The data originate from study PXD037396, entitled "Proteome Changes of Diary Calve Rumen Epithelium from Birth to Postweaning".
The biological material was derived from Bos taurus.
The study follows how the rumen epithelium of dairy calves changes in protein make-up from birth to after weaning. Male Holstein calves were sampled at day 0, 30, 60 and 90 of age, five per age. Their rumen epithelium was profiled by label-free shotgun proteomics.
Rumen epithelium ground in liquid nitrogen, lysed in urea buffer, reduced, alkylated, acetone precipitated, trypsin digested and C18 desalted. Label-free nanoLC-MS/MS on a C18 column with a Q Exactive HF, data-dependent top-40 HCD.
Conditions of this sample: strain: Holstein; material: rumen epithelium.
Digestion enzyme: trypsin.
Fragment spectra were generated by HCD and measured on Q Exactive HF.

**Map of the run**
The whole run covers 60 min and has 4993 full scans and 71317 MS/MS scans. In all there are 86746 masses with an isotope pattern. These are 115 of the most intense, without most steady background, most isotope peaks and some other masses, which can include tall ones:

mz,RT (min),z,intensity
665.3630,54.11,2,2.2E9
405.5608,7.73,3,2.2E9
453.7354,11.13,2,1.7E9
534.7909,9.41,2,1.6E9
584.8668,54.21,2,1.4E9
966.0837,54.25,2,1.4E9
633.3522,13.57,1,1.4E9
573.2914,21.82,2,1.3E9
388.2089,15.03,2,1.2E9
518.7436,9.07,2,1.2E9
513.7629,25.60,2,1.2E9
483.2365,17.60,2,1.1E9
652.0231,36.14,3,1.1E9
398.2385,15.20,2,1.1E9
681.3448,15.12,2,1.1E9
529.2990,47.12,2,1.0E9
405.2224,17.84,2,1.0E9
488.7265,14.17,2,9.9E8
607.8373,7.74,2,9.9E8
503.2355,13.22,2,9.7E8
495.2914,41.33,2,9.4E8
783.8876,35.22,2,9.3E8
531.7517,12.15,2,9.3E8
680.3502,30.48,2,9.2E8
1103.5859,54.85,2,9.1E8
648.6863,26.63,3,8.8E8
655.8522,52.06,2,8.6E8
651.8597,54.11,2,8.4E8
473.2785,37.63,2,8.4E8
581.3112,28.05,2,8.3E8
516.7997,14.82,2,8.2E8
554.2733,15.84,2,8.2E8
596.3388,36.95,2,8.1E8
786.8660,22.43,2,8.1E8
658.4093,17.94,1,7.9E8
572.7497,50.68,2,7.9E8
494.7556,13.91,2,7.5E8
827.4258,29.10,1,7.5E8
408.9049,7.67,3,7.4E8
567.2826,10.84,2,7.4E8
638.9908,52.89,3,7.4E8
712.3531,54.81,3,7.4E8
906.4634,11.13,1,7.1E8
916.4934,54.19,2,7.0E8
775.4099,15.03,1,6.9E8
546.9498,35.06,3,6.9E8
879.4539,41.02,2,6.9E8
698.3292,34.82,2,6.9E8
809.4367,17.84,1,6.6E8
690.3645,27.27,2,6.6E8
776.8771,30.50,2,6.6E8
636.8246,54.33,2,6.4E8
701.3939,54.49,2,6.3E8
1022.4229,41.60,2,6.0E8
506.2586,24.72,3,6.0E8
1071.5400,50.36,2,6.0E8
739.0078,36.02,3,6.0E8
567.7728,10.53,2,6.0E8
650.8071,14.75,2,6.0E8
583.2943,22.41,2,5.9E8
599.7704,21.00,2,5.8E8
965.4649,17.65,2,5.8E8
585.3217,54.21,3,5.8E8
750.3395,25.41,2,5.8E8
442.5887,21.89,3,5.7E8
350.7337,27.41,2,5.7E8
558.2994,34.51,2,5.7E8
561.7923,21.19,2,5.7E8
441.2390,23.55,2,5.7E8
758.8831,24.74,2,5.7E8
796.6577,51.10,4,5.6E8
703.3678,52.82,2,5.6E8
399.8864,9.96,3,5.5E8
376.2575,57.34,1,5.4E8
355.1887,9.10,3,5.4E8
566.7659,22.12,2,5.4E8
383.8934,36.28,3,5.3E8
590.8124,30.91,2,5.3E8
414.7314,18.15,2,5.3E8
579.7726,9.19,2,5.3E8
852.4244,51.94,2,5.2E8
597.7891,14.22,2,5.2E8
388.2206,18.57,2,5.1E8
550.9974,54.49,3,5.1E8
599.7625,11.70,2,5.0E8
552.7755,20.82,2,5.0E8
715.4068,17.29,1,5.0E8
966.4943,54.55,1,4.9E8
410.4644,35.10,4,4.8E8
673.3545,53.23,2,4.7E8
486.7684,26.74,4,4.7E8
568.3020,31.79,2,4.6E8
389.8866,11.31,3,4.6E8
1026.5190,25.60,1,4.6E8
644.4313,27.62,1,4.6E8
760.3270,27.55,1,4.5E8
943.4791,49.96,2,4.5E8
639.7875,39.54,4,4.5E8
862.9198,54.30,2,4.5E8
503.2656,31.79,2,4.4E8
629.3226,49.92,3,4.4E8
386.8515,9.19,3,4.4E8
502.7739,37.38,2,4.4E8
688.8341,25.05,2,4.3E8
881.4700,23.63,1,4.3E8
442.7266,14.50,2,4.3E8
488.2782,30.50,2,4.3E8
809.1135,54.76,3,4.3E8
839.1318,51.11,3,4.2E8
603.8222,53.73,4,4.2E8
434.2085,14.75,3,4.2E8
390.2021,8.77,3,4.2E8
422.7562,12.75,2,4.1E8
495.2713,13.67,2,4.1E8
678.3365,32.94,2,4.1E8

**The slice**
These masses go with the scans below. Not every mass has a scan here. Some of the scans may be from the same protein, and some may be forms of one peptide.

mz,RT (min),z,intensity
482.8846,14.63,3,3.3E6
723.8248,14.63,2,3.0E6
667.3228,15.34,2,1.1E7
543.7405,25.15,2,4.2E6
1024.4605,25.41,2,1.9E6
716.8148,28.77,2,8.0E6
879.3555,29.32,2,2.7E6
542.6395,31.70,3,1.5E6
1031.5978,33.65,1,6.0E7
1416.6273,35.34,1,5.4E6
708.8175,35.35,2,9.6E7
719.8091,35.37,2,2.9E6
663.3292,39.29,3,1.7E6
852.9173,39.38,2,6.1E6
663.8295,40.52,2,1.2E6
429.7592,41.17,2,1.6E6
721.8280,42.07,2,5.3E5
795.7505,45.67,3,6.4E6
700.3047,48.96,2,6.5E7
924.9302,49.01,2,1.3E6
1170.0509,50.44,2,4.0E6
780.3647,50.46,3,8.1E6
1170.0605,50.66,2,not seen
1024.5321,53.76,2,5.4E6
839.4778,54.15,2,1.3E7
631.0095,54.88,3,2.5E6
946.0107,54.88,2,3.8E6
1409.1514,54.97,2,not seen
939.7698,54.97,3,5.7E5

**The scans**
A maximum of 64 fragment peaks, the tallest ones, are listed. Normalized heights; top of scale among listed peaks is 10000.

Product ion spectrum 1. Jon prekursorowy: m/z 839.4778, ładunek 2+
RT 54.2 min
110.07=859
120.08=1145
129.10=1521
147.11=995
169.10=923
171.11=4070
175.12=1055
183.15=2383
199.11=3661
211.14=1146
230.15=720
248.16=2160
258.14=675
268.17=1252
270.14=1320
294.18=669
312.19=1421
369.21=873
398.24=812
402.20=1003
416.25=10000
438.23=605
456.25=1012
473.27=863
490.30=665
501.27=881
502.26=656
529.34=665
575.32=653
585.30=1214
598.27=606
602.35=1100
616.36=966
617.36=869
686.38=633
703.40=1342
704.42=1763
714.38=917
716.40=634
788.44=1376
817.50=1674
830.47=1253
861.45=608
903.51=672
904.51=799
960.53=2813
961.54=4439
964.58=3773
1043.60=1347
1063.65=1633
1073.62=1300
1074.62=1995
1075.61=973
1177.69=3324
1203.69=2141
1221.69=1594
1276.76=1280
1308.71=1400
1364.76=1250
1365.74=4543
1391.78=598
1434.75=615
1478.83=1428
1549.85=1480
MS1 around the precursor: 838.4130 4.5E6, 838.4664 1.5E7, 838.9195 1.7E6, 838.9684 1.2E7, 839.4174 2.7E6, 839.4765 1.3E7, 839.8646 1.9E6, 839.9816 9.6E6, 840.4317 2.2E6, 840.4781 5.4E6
Best match: KGTDVNVFITILTTR
Est. probability: 99%
Source protein: Annexin A1 (ANXA1, P46193)
Matched peaks:
ion	m/z
y8	964.58
y10	1177.69
y7	817.50
y9	1063.65
y14	1549.85
b3-NH3	270.14
y11	1276.76
precursor-H2O²⁺	830.47
immonium F	120.08
y1	175.12
b4	402.20
b2-NH3	169.10
b7	714.38
b5	501.27
y4-NH3	473.27
y4	490.30
a7	686.38
b8	861.45
b6-NH3	598.27
y12	1391.78

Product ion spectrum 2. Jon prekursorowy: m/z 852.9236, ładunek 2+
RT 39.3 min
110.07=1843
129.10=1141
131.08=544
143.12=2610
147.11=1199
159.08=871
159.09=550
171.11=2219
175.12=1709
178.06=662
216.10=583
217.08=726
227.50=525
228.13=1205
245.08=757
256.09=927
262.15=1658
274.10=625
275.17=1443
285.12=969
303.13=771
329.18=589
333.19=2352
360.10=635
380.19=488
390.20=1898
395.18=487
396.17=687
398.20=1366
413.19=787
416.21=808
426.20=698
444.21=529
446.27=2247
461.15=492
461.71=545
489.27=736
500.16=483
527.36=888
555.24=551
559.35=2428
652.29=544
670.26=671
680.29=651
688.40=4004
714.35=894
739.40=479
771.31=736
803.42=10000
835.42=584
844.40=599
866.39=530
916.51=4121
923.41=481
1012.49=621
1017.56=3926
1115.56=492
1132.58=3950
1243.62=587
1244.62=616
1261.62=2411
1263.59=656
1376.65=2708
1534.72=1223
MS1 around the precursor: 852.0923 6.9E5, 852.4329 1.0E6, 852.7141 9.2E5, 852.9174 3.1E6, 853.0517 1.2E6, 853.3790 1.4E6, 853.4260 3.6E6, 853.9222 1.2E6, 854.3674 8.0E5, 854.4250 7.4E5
Best match: GLGTDEDTLN[Deamidated]EILASR
Est. probability: 99%
Source protein: Annexin A1 (ANXA1, P46193)
Matched peaks:
ion	m/z
y7	803.42
y8	916.51
y6	688.40
y10	1132.58
y9	1017.56
y12	1376.65
a2	143.12
y5	559.35
y11	1261.62
y3	333.19
y4	446.27
b2	171.11
y1	175.12
y2	262.15
y14	1534.72
b3	228.13
int GT	159.08
a5	416.21
int DE	245.08
b8-H2O	771.31
int TD	217.08
b5-H2O	426.20
b7-H2O	670.26
int DED	360.10
y11-H2O 13C	1244.62
precursor-NH3²⁺	844.40
b4	329.18
y11-H2O	1243.62
b6-H2O	555.24
int GT-CO	131.08
b5	444.21
y10-NH3	1115.56
int TDED	461.15

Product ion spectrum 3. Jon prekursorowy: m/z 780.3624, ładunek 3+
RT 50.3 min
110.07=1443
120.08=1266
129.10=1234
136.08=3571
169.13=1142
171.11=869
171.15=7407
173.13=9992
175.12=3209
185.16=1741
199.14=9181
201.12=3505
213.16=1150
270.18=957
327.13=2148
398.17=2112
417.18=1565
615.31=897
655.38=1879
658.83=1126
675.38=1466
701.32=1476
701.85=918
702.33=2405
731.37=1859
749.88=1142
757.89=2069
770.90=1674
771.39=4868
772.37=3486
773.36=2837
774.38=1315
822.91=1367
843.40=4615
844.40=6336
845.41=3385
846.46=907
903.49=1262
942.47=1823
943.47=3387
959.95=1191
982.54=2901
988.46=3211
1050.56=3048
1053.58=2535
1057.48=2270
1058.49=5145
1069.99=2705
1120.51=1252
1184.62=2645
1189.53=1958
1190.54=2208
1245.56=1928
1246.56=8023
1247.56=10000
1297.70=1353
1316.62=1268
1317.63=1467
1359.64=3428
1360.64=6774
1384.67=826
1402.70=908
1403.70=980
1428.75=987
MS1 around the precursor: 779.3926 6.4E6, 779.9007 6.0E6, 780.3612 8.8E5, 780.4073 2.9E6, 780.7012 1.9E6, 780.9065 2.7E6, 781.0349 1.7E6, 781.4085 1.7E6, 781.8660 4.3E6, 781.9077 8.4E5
Best match: TVYGGGC[Carbamidomethyl]SEMLMAHAVTQLASR
Est. probability: 90%
Source protein: T-complex protein 1 subunit beta (CCT2, Q3ZBH0)
Matched peaks:
ion	m/z
a2	173.13
immonium Y	136.08
b2	201.12
y19²⁺	988.46
y1	175.12
y9	982.54
y20²⁺	1069.99
y11	1184.62
y10	1053.58
y6	675.38
immonium H	110.07
y15²⁺	822.91
y12	1297.70
y18²⁺	959.95
y13	1428.75
Looks chimeric with: VVIGMDVAASEFYR, charge 2, m/z 778.89; its peaks: b2 199.14, y5 701.32, y7 843.40, y8 942.47, y11 1245.56

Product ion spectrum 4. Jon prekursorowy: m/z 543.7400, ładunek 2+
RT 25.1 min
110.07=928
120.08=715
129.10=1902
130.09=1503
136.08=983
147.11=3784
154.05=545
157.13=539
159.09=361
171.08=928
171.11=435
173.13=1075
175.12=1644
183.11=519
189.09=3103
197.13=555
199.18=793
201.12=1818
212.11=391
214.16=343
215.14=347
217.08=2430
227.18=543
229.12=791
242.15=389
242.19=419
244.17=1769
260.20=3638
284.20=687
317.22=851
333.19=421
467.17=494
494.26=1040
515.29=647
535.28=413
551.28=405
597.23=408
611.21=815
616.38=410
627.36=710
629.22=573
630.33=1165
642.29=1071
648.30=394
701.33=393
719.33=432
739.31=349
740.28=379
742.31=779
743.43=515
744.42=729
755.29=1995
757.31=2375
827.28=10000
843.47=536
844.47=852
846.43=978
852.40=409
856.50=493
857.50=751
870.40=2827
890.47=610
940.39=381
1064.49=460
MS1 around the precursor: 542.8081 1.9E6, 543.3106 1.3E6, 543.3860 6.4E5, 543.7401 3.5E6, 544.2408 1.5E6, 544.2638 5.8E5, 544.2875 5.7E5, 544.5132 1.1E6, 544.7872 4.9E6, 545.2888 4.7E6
Best match: SEIDMNDIK with a sodium ion in place of a proton (+21.982 Da) (unlocalised)
Est. probability: 90%
Source protein: Annexin A1 (ANXA1, P46193)
Matched peaks:
ion	m/z
b7	827.28
y1	147.11
y2	260.20
a2	189.09
y7	870.40
b2	217.08
y6	757.31
y1-H2O	129.10
int DI-CO	201.12
y1-NH3	130.09
int DI	229.12
b4	467.17
y7-H2O	852.40
y6-NH3	740.28
y6-H2O	739.31

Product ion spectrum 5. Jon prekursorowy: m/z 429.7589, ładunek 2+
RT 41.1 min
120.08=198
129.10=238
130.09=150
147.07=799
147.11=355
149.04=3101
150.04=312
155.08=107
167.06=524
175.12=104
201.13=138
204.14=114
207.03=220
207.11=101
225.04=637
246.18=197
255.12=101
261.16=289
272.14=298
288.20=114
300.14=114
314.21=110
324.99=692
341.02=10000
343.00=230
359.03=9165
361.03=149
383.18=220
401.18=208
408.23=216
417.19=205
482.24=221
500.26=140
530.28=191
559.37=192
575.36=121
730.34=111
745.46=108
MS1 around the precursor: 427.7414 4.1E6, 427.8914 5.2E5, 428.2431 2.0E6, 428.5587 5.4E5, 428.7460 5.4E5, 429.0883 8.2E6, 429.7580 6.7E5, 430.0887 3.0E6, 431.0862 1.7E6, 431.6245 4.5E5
Best match: [Delta:H(2)C(2)]-C[Carbamidomethyl]LTVIVK
Est. probability: 40%
Source protein: Annexin A1 (ANXA1, P46193), if the peptide is right
Matched peaks:
ion	m/z
y1	147.11
a2	272.14
y1-H2O	129.10
b4-H2O	482.24
b3-H2O	383.18
b3	401.18
y2	246.18
y5	559.37
y1-NH3	130.09
b4	500.26
b2	300.14

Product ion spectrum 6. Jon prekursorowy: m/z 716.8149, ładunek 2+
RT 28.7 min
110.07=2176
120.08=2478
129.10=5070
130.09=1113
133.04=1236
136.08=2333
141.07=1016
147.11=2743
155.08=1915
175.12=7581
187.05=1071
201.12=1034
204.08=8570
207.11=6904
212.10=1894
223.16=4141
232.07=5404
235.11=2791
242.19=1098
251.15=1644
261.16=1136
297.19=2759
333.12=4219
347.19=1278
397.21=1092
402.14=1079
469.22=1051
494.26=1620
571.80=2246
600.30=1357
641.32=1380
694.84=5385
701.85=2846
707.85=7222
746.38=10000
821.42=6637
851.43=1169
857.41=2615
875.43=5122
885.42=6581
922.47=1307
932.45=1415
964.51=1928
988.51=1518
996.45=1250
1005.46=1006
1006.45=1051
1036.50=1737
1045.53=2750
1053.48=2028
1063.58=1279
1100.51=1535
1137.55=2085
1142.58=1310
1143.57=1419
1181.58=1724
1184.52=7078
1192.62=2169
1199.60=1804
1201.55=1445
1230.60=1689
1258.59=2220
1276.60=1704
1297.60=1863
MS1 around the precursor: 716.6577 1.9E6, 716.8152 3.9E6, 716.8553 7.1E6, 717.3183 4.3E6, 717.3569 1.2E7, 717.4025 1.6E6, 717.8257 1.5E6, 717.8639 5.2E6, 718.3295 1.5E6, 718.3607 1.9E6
Best match: C[Carbamidomethyl]ATSQPM[Oxidation]FFAEK
Est. probability: 99%
Source protein: Annexin A1 (ANXA1, P46193)
Matched peaks:
ion	m/z
a2	204.08
y10-NH3	1184.52
y7-CH4SO	821.42
y7	885.42
b2	232.07
y1-H2O	129.10
b3	333.12
y1	147.11
immonium F	120.08
y10-CH4SO	1137.55
y4	494.26
y9	1100.51
y10	1201.55
y5	641.32
y3	347.19
y8-NH3	996.45
a1	133.04
y1-NH3	130.09
b4-H2O	402.14

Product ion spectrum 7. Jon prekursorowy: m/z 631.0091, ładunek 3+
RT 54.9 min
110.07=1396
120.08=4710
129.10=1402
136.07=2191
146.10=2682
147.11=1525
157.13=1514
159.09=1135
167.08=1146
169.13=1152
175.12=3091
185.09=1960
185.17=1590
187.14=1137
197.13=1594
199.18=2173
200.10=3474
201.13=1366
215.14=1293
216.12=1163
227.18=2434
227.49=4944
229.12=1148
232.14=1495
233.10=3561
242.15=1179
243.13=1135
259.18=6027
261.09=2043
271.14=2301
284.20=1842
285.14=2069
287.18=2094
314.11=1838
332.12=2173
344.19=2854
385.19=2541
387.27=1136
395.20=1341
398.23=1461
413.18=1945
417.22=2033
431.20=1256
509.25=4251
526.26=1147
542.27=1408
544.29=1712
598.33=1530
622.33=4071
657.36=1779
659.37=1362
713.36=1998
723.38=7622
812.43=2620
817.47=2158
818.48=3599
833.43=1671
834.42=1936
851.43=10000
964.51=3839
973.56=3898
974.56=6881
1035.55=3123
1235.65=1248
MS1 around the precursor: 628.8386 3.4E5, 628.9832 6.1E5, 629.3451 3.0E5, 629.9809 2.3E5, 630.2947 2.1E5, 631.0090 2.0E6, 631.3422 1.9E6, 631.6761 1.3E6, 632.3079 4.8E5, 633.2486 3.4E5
Best match: EMAVLIAQALQTINYGR
Est. probability: 99%
Source protein: Inositol-1-monophosphatase (IMPA2, A0ABI0NM26)
Matched peaks:
ion	m/z
y7	851.43
y6	723.38
y4	509.25
y5	622.33
y8	964.51
a2	233.10
int AQ	200.10
y9	1035.55
y1	175.12
int LI	227.18
int AQA	271.14
immonium Y	136.07
int LI-CO	199.18
b3	332.12
b2	261.09
y7-H2O²⁺	417.22
b4-H2O	413.18
y7-NH3	834.42
int AVL	284.20
b3-H2O	314.11
b6	657.36
b5	544.29
y7-H2O	833.43
int TI-H2O	197.13
y2	232.14
y3	395.20
int TI	215.14
b4	431.20
int LQ	242.15
b5-H2O	526.26
int TI-CO	187.14

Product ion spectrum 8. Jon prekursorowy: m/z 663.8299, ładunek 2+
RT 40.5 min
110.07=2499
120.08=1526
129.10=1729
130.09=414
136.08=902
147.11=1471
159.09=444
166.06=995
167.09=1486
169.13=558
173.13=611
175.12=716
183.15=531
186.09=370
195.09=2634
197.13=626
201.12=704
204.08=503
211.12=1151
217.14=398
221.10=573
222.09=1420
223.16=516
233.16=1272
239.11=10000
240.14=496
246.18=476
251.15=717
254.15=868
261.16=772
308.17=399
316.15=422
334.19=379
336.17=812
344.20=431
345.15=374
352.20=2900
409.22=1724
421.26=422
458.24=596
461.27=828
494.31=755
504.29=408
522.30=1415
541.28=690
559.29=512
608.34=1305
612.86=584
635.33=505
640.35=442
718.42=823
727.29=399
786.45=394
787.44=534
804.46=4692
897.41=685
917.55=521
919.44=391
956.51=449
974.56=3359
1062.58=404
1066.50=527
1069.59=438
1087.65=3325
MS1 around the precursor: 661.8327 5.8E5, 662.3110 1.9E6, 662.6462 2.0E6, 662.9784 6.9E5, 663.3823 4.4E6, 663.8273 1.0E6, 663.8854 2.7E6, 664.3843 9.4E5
Best match: IFFIQAC[Carbamidomethyl]QGDK
Est. probability: 70%
Source protein: Caspase-8 (CASP8, Q2LGB8), if the peptide is right
Matched peaks:
ion	m/z
y1-H2O	129.10
immonium F	120.08
y1	147.11
a2	233.16
b2	261.16
y9	1066.50
y1-NH3	130.09
y8	919.44
Looks chimeric with: THLGLPVFNTVK, charge 2, m/z 663.38; its peaks: b2 239.11, y2 246.18, b3 352.20, b4 409.22, y4 461.27, b5 522.30, y5 608.34, b7 718.42, y7 804.46, y8 917.55, y9 974.56, y10 1087.65

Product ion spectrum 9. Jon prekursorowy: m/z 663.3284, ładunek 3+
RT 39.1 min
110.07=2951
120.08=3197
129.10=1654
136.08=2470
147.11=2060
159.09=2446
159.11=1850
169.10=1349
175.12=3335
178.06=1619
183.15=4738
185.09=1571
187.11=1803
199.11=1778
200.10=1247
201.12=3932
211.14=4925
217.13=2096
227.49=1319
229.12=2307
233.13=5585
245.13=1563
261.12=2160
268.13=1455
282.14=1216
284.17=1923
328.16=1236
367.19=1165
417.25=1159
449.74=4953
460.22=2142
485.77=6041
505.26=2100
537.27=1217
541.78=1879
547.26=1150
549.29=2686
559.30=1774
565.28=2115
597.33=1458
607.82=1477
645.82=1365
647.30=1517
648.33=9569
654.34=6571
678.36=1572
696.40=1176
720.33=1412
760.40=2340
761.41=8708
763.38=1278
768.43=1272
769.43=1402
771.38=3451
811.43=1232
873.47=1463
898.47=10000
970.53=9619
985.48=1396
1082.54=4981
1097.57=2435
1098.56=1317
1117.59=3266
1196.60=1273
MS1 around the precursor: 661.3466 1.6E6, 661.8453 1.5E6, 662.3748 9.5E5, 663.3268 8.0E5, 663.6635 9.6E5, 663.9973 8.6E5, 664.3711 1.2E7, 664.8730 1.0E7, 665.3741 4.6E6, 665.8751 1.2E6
Best match: VSPYPTFNPSSDVEALHK
Est. probability: 99%
Source protein: Annexin A1 (ANXA1, P46193)
Matched peaks:
ion	m/z
y8	898.47
y10	1082.54
y8²⁺	449.74
y14²⁺	771.38
immonium F	120.08
immonium H	110.07
immonium Y	136.08
int PTFN	460.22
y1	147.11
y2	284.17
y10²⁺	541.78
a2	159.11
b2	187.11
y1-H2O	129.10
y5	597.33
int PYPTFN	720.33
y9	985.48
b2-H2O	169.10
y11	1196.60
y7	811.43
y6	696.40

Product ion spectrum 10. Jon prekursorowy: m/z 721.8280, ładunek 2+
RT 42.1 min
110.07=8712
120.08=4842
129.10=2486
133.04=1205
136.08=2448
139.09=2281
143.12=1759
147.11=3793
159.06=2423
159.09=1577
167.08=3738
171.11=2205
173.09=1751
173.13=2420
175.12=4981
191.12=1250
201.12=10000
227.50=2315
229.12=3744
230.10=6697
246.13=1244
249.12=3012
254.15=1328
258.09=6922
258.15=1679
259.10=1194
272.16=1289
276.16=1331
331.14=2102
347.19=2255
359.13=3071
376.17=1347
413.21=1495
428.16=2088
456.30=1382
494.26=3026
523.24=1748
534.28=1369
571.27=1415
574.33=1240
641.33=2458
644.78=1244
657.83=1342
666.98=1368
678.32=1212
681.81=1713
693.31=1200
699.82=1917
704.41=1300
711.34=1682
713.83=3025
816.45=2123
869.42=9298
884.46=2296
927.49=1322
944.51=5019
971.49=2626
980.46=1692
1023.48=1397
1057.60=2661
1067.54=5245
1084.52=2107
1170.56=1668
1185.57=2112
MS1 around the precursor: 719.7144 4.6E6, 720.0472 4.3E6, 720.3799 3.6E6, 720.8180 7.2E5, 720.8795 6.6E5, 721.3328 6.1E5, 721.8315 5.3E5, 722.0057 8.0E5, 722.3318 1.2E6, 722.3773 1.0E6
Against scan 6, the neutral mass is about 10.03 Da heavier. Shared peaks include that scan's y1, y3, y4 and y5.
Best match: [Delta:H(2)C(2)]-C[Carbamidomethyl]ATSQPMFFAEK
Est. probability: 85%
Source protein: Annexin A1 (ANXA1, P46193)
Matched peaks:
ion	m/z
y7	869.42
b2	258.09
a2	230.10
immonium F	120.08
y1	147.11
b3	359.13
y4	494.26
y1-H2O	129.10
y5	641.33
a1	159.06
y3	347.19
y10	1185.57
y9	1084.52
a3	331.14
b4-H2O	428.16
int PMFF	523.24
y8-NH3	980.46
y2-H2O	258.15
int PMF	376.17
y2	276.16
immonium C(cam)	133.04

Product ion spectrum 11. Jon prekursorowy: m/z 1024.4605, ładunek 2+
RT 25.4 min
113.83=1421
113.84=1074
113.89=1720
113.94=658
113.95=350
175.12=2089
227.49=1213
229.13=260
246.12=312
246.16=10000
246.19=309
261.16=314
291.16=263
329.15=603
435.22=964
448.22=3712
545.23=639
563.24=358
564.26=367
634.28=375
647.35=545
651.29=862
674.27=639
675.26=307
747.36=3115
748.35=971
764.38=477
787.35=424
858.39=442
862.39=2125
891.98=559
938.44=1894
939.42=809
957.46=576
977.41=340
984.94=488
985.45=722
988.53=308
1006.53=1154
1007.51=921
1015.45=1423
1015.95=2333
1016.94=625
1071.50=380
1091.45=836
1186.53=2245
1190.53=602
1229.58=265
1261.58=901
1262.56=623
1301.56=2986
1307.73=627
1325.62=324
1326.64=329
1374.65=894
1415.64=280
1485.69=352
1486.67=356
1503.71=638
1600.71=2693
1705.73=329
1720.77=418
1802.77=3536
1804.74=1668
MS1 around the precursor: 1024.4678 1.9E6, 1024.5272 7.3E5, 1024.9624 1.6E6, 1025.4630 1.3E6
Best match: GDRSEELAVNDDLADSDAR
Est. probability: 99%
Source protein: Annexin A1 (ANXA1, P46193)
Matched peaks:
ion	m/z
y2	246.16
y4	448.22
b17	1802.77
y7	747.36
b12	1301.56
b15	1600.71
precursor-NH3²⁺	1015.95
b11	1186.53
y8	862.39
y1	175.12
y17²⁺	938.44
precursor-H2O²⁺	1015.45
y12	1261.58
y13	1374.65
b12²⁺	651.29
y10	1091.45
b5	545.23
b6	674.27
y14	1503.71
b3	329.15
y11	1190.53
b9	957.46
b8	858.39
b7	787.35
b10	1071.50
y6	634.28
y5	563.24
y14-NH3	1486.67
b14	1485.69
y9	977.41
y2-NH3	229.13

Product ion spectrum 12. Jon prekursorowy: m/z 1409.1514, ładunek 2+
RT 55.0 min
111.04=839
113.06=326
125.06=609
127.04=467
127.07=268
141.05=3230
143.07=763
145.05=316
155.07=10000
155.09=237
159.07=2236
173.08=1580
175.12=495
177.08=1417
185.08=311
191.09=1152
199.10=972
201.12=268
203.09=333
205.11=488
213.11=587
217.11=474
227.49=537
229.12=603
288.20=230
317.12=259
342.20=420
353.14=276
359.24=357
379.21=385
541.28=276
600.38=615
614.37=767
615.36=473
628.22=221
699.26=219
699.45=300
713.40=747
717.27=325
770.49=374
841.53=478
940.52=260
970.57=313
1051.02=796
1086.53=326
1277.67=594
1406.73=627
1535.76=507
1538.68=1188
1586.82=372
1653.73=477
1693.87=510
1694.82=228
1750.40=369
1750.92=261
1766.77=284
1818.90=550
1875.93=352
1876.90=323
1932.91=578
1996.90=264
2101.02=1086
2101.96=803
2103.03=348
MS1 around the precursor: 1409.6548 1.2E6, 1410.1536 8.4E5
Best match: ASGEDGEAPAGGPWEEC[Carbamidomethyl]FEAAVQLALR
Est. probability: 99%
Source protein: Inositol-1-monophosphatase (IMPA2, A0ABI0NM26)
Matched peaks:
ion	m/z
y19	2101.02
y19²⁺	1051.02
y12	1406.73
y5	600.38
y11	1277.67
y17	1932.91
y15	1818.90
y13	1535.76
y1	175.12
y8	841.53
y7	770.49
y3	359.24
y16	1875.93
y20²⁺	1086.53
b8	717.27
y9	970.57
y6	699.45
y2	288.20
b7-H2O	628.22
b8-H2O	699.26

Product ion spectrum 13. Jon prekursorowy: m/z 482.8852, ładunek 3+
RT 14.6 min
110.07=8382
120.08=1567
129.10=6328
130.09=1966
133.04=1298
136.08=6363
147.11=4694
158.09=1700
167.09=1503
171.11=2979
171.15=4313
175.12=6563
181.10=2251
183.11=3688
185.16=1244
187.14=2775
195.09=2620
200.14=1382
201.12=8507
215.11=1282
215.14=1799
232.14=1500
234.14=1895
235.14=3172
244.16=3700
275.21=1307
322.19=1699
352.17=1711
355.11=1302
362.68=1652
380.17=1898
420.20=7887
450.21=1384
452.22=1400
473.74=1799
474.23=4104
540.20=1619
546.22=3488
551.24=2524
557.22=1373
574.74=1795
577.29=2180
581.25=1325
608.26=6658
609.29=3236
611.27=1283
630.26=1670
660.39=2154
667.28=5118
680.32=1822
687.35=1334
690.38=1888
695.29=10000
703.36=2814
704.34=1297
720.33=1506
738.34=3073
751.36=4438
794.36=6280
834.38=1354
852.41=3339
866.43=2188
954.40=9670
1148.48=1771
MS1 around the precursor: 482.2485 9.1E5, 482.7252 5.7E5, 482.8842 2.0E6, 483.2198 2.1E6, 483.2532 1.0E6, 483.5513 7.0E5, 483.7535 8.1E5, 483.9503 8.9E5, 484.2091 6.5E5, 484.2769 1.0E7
Best match: IGQGHC[Carbamidomethyl]VSGMGMGR
Est. probability: 99%
Source protein: Fibrillin-1 (FBN1, P98133)
Matched peaks:
ion	m/z
y7	695.29
y9	954.40
immonium H	110.07
y4	420.20
y6	608.26
y1	175.12
y8	794.36
y13²⁺	667.28
y10²⁺	546.22
b2	171.11
int GH	195.09
y5	551.24
int GQGH	380.17
y11²⁺	574.74
y11	1148.48
y1-NH3	158.09
y12-NH3²⁺	630.26
int GH-CO	167.09
y2	232.14
y2-NH3	215.11

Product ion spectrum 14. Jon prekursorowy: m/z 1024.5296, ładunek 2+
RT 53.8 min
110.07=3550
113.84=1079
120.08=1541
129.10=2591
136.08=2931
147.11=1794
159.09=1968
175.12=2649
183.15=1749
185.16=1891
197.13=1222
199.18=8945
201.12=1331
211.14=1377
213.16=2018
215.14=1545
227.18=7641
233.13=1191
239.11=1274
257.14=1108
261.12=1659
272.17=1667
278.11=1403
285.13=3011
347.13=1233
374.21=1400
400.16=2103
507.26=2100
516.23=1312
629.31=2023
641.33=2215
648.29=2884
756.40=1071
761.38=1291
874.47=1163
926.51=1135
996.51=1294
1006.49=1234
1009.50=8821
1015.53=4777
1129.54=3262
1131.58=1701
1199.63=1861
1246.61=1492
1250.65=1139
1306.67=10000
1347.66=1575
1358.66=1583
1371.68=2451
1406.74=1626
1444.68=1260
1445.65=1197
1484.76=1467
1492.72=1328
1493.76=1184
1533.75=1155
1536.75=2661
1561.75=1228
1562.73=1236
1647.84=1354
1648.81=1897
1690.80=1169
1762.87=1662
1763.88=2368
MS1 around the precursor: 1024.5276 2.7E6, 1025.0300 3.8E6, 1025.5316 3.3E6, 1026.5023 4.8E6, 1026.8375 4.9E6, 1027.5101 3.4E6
Best match: ILIDTGEPSIPEYISC[Carbamidomethyl]LK
Est. probability: 90%
Source protein: Endoribonuclease LACTB2 (LACTB2, Q1LZ83)
Matched peaks:
ion	m/z
y11	1306.67
a2	199.18
y8	1009.50
b2	227.18
precursor-H2O²⁺	1015.53
immonium Y	136.08
y1-H2O	129.10
y4	507.26
y1	147.11
y13	1492.72
y15-H2O	1690.80

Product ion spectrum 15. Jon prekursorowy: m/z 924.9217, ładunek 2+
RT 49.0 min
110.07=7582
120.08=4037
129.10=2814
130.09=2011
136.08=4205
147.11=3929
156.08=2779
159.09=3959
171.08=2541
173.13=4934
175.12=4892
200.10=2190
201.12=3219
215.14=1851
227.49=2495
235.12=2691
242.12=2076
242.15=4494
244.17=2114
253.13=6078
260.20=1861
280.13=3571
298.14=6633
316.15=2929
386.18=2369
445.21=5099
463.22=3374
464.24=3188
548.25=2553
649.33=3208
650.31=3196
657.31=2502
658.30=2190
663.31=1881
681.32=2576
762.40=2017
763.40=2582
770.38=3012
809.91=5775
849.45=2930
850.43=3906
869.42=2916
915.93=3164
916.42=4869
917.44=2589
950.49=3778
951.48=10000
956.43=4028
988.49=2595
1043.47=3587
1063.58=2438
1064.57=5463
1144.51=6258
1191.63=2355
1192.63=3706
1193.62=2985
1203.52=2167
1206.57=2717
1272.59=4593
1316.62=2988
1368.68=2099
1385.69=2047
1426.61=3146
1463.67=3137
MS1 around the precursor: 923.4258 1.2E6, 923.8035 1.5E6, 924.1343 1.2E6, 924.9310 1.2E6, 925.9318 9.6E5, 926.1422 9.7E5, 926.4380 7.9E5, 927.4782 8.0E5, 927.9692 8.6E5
Best match: QAWFIENEEQEYIK with a sodium ion in place of a proton (+21.982 Da); the site is not settled
Est. probability: 65%
Source protein: Annexin A1 (ANXA1, P46193), if the peptide is right
Matched peaks:
ion	m/z
precursor-NH3²⁺	916.42
immonium Y	136.08
immonium F	120.08
immonium W	159.09
y1	147.11
precursor-H2O²⁺	915.93
b11	1426.61
y11	1463.67
y10	1316.62
y1-H2O	129.10
b3	386.18
b2	200.10
y9	1203.52
y1-NH3	130.09
y2	260.20

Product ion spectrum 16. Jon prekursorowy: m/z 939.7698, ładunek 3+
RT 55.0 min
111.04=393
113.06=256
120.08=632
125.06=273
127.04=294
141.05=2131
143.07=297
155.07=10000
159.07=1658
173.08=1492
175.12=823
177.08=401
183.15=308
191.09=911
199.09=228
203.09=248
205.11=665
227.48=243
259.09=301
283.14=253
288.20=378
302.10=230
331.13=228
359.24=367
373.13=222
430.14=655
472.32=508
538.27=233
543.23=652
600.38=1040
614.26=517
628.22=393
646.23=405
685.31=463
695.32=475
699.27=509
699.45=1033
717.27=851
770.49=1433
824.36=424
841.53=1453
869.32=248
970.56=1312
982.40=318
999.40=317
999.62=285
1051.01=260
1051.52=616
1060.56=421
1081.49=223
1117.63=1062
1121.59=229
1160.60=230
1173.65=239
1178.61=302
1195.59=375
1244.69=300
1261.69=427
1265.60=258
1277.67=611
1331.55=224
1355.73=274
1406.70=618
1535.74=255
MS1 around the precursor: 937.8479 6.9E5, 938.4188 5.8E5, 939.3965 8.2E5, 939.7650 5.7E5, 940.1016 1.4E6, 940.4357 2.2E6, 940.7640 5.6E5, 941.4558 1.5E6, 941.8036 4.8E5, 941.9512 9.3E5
The same neutral mass as scan 12, at another charge and at about the same time. The peaks in common include scan 12's y6, y7, y8, y9, y11, y12, y13 and y19²⁺.
Best match: ASGEDGEAPAGGPWEEC[Carbamidomethyl]FEAAVQLALR
Est. probability: 99%
Source protein: Inositol-1-monophosphatase (IMPA2, A0ABI0NM26)
Matched peaks:
ion	m/z
y8	841.53
y7	770.49
y9	970.56
y10	1117.63
y5	600.38
y6	699.45
b8	717.27
y1	175.12
immonium F	120.08
y12	1406.70
y19²⁺ 13C	1051.52
y11	1277.67
b8-H2O	699.27
y4	472.32
b7	646.23
b7-H2O	628.22
y2	288.20
y3	359.24
b12	999.40
y19²⁺	1051.01
y13	1535.74
int PAGG	283.14
int GED	302.10
int DGEA	373.13

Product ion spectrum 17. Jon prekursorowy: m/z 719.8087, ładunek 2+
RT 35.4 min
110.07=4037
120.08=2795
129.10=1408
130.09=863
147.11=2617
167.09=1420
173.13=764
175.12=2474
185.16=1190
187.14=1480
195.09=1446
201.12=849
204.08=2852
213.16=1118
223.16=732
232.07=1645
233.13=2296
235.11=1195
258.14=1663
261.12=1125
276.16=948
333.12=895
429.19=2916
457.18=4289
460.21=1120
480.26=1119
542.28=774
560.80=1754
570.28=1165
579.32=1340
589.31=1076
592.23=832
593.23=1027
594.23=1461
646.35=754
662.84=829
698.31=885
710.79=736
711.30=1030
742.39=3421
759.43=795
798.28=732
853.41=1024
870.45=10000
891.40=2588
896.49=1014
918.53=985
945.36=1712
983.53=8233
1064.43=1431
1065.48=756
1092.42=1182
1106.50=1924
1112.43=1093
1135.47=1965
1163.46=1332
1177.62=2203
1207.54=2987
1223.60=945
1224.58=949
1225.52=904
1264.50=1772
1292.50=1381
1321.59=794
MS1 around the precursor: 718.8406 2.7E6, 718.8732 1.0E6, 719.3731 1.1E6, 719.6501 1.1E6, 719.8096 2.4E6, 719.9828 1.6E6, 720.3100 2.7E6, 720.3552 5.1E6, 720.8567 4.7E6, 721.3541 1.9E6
Best match: none found

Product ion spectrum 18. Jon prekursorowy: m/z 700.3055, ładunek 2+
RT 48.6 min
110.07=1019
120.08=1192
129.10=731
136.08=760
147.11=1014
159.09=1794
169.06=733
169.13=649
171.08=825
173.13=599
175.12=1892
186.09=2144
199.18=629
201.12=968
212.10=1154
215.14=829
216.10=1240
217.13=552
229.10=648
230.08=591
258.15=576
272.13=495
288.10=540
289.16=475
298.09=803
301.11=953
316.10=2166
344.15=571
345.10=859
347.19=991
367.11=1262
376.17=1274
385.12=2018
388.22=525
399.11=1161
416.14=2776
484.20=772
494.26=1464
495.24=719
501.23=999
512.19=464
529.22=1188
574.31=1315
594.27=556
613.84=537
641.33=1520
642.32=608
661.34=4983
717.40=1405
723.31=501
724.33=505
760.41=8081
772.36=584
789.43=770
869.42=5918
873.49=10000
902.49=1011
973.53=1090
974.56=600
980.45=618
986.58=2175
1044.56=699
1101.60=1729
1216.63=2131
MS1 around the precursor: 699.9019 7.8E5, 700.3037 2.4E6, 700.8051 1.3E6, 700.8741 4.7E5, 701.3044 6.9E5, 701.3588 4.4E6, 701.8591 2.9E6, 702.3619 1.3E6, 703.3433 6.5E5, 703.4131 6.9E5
Against scan 6, this peptide measures about 33.02 Da lighter. Shared peaks include scan 6's y1, y3, y4 and y5.
Best match: C[Pyro-carbamidomethyl]ATSQPMFFAEK
Est. probability: 70%
Source protein: Annexin A1 (ANXA1, P46193), if the peptide is right
Matched peaks:
ion	m/z
y7	869.42
b3	316.10
b4-H2O	385.12
y5	641.33
y4	494.26
int PMF	376.17
immonium F	120.08
y1	147.11
y3	347.19
b3-H2O	298.09
y1-H2O	129.10
y8-NH3	980.45
y6	772.36
y2-H2O	258.15
int PMFFA	594.27
a3	288.10
int PMFFAE	723.31

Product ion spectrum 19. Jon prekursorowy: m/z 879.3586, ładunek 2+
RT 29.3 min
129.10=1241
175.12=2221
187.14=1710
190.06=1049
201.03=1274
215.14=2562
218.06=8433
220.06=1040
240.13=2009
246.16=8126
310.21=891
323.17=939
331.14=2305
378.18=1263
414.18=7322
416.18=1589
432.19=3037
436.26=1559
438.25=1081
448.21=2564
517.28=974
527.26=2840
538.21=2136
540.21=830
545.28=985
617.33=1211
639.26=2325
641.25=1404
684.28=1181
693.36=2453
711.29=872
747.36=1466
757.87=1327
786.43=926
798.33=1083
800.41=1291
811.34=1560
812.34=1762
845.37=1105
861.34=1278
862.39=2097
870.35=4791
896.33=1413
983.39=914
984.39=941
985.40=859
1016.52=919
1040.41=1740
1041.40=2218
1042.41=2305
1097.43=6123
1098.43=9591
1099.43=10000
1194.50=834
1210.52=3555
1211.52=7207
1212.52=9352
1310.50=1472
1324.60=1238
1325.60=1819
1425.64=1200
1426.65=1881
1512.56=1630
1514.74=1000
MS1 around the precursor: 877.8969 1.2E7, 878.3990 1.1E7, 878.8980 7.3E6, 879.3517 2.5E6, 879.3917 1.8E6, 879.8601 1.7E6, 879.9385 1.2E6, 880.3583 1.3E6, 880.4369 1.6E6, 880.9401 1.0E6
Best match: no confident match

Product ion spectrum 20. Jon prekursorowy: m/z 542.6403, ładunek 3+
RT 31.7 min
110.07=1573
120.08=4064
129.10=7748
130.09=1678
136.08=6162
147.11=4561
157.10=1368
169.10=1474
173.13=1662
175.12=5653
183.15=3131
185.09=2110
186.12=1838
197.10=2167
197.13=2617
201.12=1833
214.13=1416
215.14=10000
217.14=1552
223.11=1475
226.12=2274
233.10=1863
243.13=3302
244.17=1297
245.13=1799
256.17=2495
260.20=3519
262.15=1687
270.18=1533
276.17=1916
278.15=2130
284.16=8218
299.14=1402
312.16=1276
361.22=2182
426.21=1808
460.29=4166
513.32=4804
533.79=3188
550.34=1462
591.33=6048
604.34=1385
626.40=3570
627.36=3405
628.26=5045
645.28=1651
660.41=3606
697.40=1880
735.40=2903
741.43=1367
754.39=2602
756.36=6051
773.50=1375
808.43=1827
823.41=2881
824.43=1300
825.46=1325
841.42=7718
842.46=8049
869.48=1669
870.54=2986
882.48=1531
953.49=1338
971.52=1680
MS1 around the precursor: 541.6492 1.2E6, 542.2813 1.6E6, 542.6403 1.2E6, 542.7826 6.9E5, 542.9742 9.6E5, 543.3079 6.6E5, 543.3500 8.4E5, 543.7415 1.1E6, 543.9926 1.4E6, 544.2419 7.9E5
Best match: GRPDSDKPIGVLLMK
Est. probability: 90%
Source protein: Tight junction protein 2 (TJP2, A0A3Q1NJS7)
Matched peaks:
ion	m/z
y1-H2O	129.10
b7	756.36
y1	147.11
y6	660.41
y8	870.54
b2-NH3	197.10
y2	278.15
b4	426.21
y1-NH3	130.09
b2	214.13
y7	773.50

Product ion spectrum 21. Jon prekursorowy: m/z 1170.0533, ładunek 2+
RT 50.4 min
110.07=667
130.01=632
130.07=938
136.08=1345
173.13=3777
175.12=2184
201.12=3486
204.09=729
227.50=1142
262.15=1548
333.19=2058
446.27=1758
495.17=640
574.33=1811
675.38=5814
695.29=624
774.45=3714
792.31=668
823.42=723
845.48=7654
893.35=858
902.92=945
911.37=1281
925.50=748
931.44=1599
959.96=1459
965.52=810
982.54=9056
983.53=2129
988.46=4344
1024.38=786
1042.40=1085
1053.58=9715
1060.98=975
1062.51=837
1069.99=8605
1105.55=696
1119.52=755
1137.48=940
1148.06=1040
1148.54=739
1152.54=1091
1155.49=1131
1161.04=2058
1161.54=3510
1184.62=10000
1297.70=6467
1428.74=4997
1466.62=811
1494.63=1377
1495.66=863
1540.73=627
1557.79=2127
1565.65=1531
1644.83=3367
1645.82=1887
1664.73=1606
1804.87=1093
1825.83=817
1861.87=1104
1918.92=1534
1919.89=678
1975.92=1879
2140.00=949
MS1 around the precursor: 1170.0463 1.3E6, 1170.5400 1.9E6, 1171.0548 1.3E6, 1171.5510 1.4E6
The same neutral mass as scan 3, in a different charge state and at about the same time. The peaks in common include scan 3's y9, y10, y11, y12, y13, y18²⁺, y19²⁺ and y20²⁺.
Best match: TVYGGGC[Carbamidomethyl]SEMLMAHAVTQLASR
Est. probability: 99%
Source protein: T-complex protein 1 subunit beta (CCT2, Q3ZBH0)
Matched peaks:
ion	m/z
y11	1184.62
y10	1053.58
y9	982.54
y20²⁺	1069.99
y8	845.48
y12	1297.70
y6	675.38
y13	1428.74
y19²⁺	988.46
a2	173.13
y7	774.45
precursor-NH3²⁺	1161.54
b2	201.12
y15	1644.83
y1	175.12
y14	1557.79
y3	333.19
precursor-H2O²⁺	1161.04
y19	1975.92
y5	574.33
y4	446.27
b16	1664.73
y17²⁺	931.44
y2	262.15
y18	1918.92
b15	1565.65
y18²⁺	959.96
b14	1494.63
immonium Y	136.08
b11	1155.49
y17	1861.87
y16	1804.87
b10	1042.40
y20-H2O²⁺	1060.98
y16²⁺	902.92
b11-H2O	1137.48
b9-H2O	893.35
a14	1466.62
y9-NH3	965.52
b10-H2O	1024.38
y21²⁺	1119.52
immonium H	110.07
b7	695.29

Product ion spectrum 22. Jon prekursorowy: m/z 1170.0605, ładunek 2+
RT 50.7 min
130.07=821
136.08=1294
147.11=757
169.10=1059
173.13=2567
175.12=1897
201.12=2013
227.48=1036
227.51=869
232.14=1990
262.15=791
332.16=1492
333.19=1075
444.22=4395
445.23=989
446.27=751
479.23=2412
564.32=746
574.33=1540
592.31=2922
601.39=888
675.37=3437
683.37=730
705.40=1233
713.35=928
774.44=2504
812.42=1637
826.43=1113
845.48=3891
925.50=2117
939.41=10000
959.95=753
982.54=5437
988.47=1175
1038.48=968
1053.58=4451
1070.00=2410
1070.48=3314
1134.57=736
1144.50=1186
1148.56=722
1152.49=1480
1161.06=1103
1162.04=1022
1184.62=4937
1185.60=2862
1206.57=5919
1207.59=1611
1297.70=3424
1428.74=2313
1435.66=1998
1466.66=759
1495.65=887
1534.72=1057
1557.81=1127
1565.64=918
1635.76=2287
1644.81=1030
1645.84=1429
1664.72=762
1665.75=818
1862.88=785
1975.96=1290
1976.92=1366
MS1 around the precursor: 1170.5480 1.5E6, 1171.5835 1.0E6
The same precursor as scan 21 and at about the same time. Shared peaks include that scan's y11, y12, y13, y14, y15, y18²⁺, y19²⁺ and y20²⁺.
Best match: TVYGGGC[Carbamidomethyl]SEMLMAHAVTQLASR
Est. probability: 90%
Source protein: T-complex protein 1 subunit beta (CCT2, Q3ZBH0)
Matched peaks:
ion	m/z
y9	982.54
y11	1184.62
y10	1053.58
y8	845.48
y6	675.37
y12	1297.70
a2	173.13
y7	774.44
y20²⁺	1070.00
y13	1428.74
b2	201.12
y1	175.12
y5	574.33
immonium Y	136.08
y19²⁺	988.47
y14	1557.81
precursor-H2O²⁺	1161.06
y3	333.19
y15	1644.81
b15	1565.64
y2	262.15
b16	1664.72
y18²⁺	959.95
y4	446.27

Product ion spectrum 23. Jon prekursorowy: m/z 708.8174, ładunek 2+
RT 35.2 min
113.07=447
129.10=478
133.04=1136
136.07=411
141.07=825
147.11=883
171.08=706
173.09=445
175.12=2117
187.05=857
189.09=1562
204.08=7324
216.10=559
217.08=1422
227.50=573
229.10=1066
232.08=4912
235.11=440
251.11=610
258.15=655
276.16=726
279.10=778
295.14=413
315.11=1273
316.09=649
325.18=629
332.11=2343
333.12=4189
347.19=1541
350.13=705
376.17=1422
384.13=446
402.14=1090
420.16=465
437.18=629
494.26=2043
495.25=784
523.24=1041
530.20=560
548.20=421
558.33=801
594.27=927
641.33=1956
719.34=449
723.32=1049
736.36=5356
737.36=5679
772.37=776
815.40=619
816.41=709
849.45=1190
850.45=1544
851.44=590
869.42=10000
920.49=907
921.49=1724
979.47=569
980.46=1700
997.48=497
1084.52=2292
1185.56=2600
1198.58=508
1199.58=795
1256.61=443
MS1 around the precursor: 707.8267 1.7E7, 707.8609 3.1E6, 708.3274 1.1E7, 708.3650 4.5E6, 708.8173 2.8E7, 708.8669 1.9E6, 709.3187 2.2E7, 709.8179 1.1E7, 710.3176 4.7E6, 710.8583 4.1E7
Compared with scan 6, this peptide measures about 15.99 Da lighter. The peaks in common include that scan's b2, b3, y1, y3, y4 and y5. Moved by the same mass: scan 6's y7 to 869.42, y9 to 1084.52, y10 to 1185.56.
Best match: C[Carbamidomethyl]ATSQPMFFAEK
Est. probability: 99%
Source protein: Annexin A1 (ANXA1, P46193)
Matched peaks:
ion	m/z
y7	869.42
a2	204.08
b2	232.08
b3	333.12
y10	1185.56
y9	1084.52
y4	494.26
y5	641.33
y8-NH3	980.46
int TS	189.09
y3	347.19
int PMF	376.17
b3-H2O	315.11
a1	133.04
b4-H2O	402.14
int PM	229.10
int PMFFAE	723.32
int PMFF	523.24
int PMFFA	594.27
y1	147.11
y6	772.37
y2	276.16
int TS-H2O	171.08
y2-H2O	258.15
y8-H2O	979.47
b5-H2O	530.20
int SQ	216.10
y8	997.48
y1-H2O	129.10
b4	420.16
int AT	173.09
y11	1256.61
b5	548.20
int FF	295.14

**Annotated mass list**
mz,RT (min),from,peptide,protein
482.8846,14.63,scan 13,IGQGHC[Carbamidomethyl]VSGMGMGR,FBN1
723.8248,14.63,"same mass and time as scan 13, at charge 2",IGQGHC[Carbamidomethyl]VSGMGMGR,FBN1
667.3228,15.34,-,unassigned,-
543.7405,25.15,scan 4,SEIDMNDIK with a sodium ion in place of a proton (+21.982 Da); the site is not settled,ANXA1
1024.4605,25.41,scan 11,GDRSEELAVNDDLADSDAR,ANXA1
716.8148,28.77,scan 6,C[Carbamidomethyl]ATSQPM[Oxidation]FFAEK,ANXA1
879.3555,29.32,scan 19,unassigned,-
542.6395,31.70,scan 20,GRPDSDKPIGVLLMK,TJP2
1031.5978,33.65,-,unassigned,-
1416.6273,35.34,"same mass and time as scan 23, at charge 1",C[Carbamidomethyl]ATSQPMFFAEK,ANXA1
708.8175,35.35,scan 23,C[Carbamidomethyl]ATSQPMFFAEK,ANXA1
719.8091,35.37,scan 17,unassigned,-
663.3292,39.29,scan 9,VSPYPTFNPSSDVEALHK,ANXA1
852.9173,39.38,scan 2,GLGTDEDTLN[Deamidated]EILASR,ANXA1
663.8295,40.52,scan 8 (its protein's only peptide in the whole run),IFFIQAC[Carbamidomethyl]QGDK (uncertain),"CASP8, if the peptide is right (rests on one peptide)"
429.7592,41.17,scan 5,[Delta:H(2)C(2)]-C[Carbamidomethyl]LTVIVK (only a guess),"ANXA1, if the peptide is right"
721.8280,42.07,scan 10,[Delta:H(2)C(2)]-C[Carbamidomethyl]ATSQPMFFAEK,ANXA1
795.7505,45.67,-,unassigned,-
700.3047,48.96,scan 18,C[Pyro-carbamidomethyl]ATSQPMFFAEK (uncertain),"ANXA1, if the peptide is right"
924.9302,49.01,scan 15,QAWFIENEEQEYIK + a sodium ion in place of a proton (+21.982 Da) (site open) (uncertain),"ANXA1, if the peptide is right"
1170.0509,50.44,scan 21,TVYGGGC[Carbamidomethyl]SEMLMAHAVTQLASR,CCT2
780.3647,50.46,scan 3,TVYGGGC[Carbamidomethyl]SEMLMAHAVTQLASR,CCT2
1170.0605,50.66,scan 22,TVYGGGC[Carbamidomethyl]SEMLMAHAVTQLASR,CCT2
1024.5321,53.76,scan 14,ILIDTGEPSIPEYISC[Carbamidomethyl]LK,LACTB2
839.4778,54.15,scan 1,KGTDVNVFITILTTR,ANXA1
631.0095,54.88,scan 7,EMAVLIAQALQTINYGR,IMPA2
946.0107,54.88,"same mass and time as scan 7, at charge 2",EMAVLIAQALQTINYGR,IMPA2
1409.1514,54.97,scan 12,ASGEDGEAPAGGPWEEC[Carbamidomethyl]FEAAVQLALR,IMPA2
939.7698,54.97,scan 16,ASGEDGEAPAGGPWEEC[Carbamidomethyl]FEAAVQLALR,IMPA2

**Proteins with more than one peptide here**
- Scans 1, 2, 4, 6, 9, 10, 11 and 23: 6 peptides of Annexin A1 (ANXA1, P46193). These scans cover residues 36-53, 129-144, 186-204, 214-228, 270-281 and 304-312 of its 346 residues. Scans 5, 15 and 18 may belong here too.
- Scans 7, 12 and 16: 2 peptides of Inositol-1-monophosphatase (IMPA2, A0ABI0NM26). These scans cover residues 3-29 and 268-284 of its 288 residues.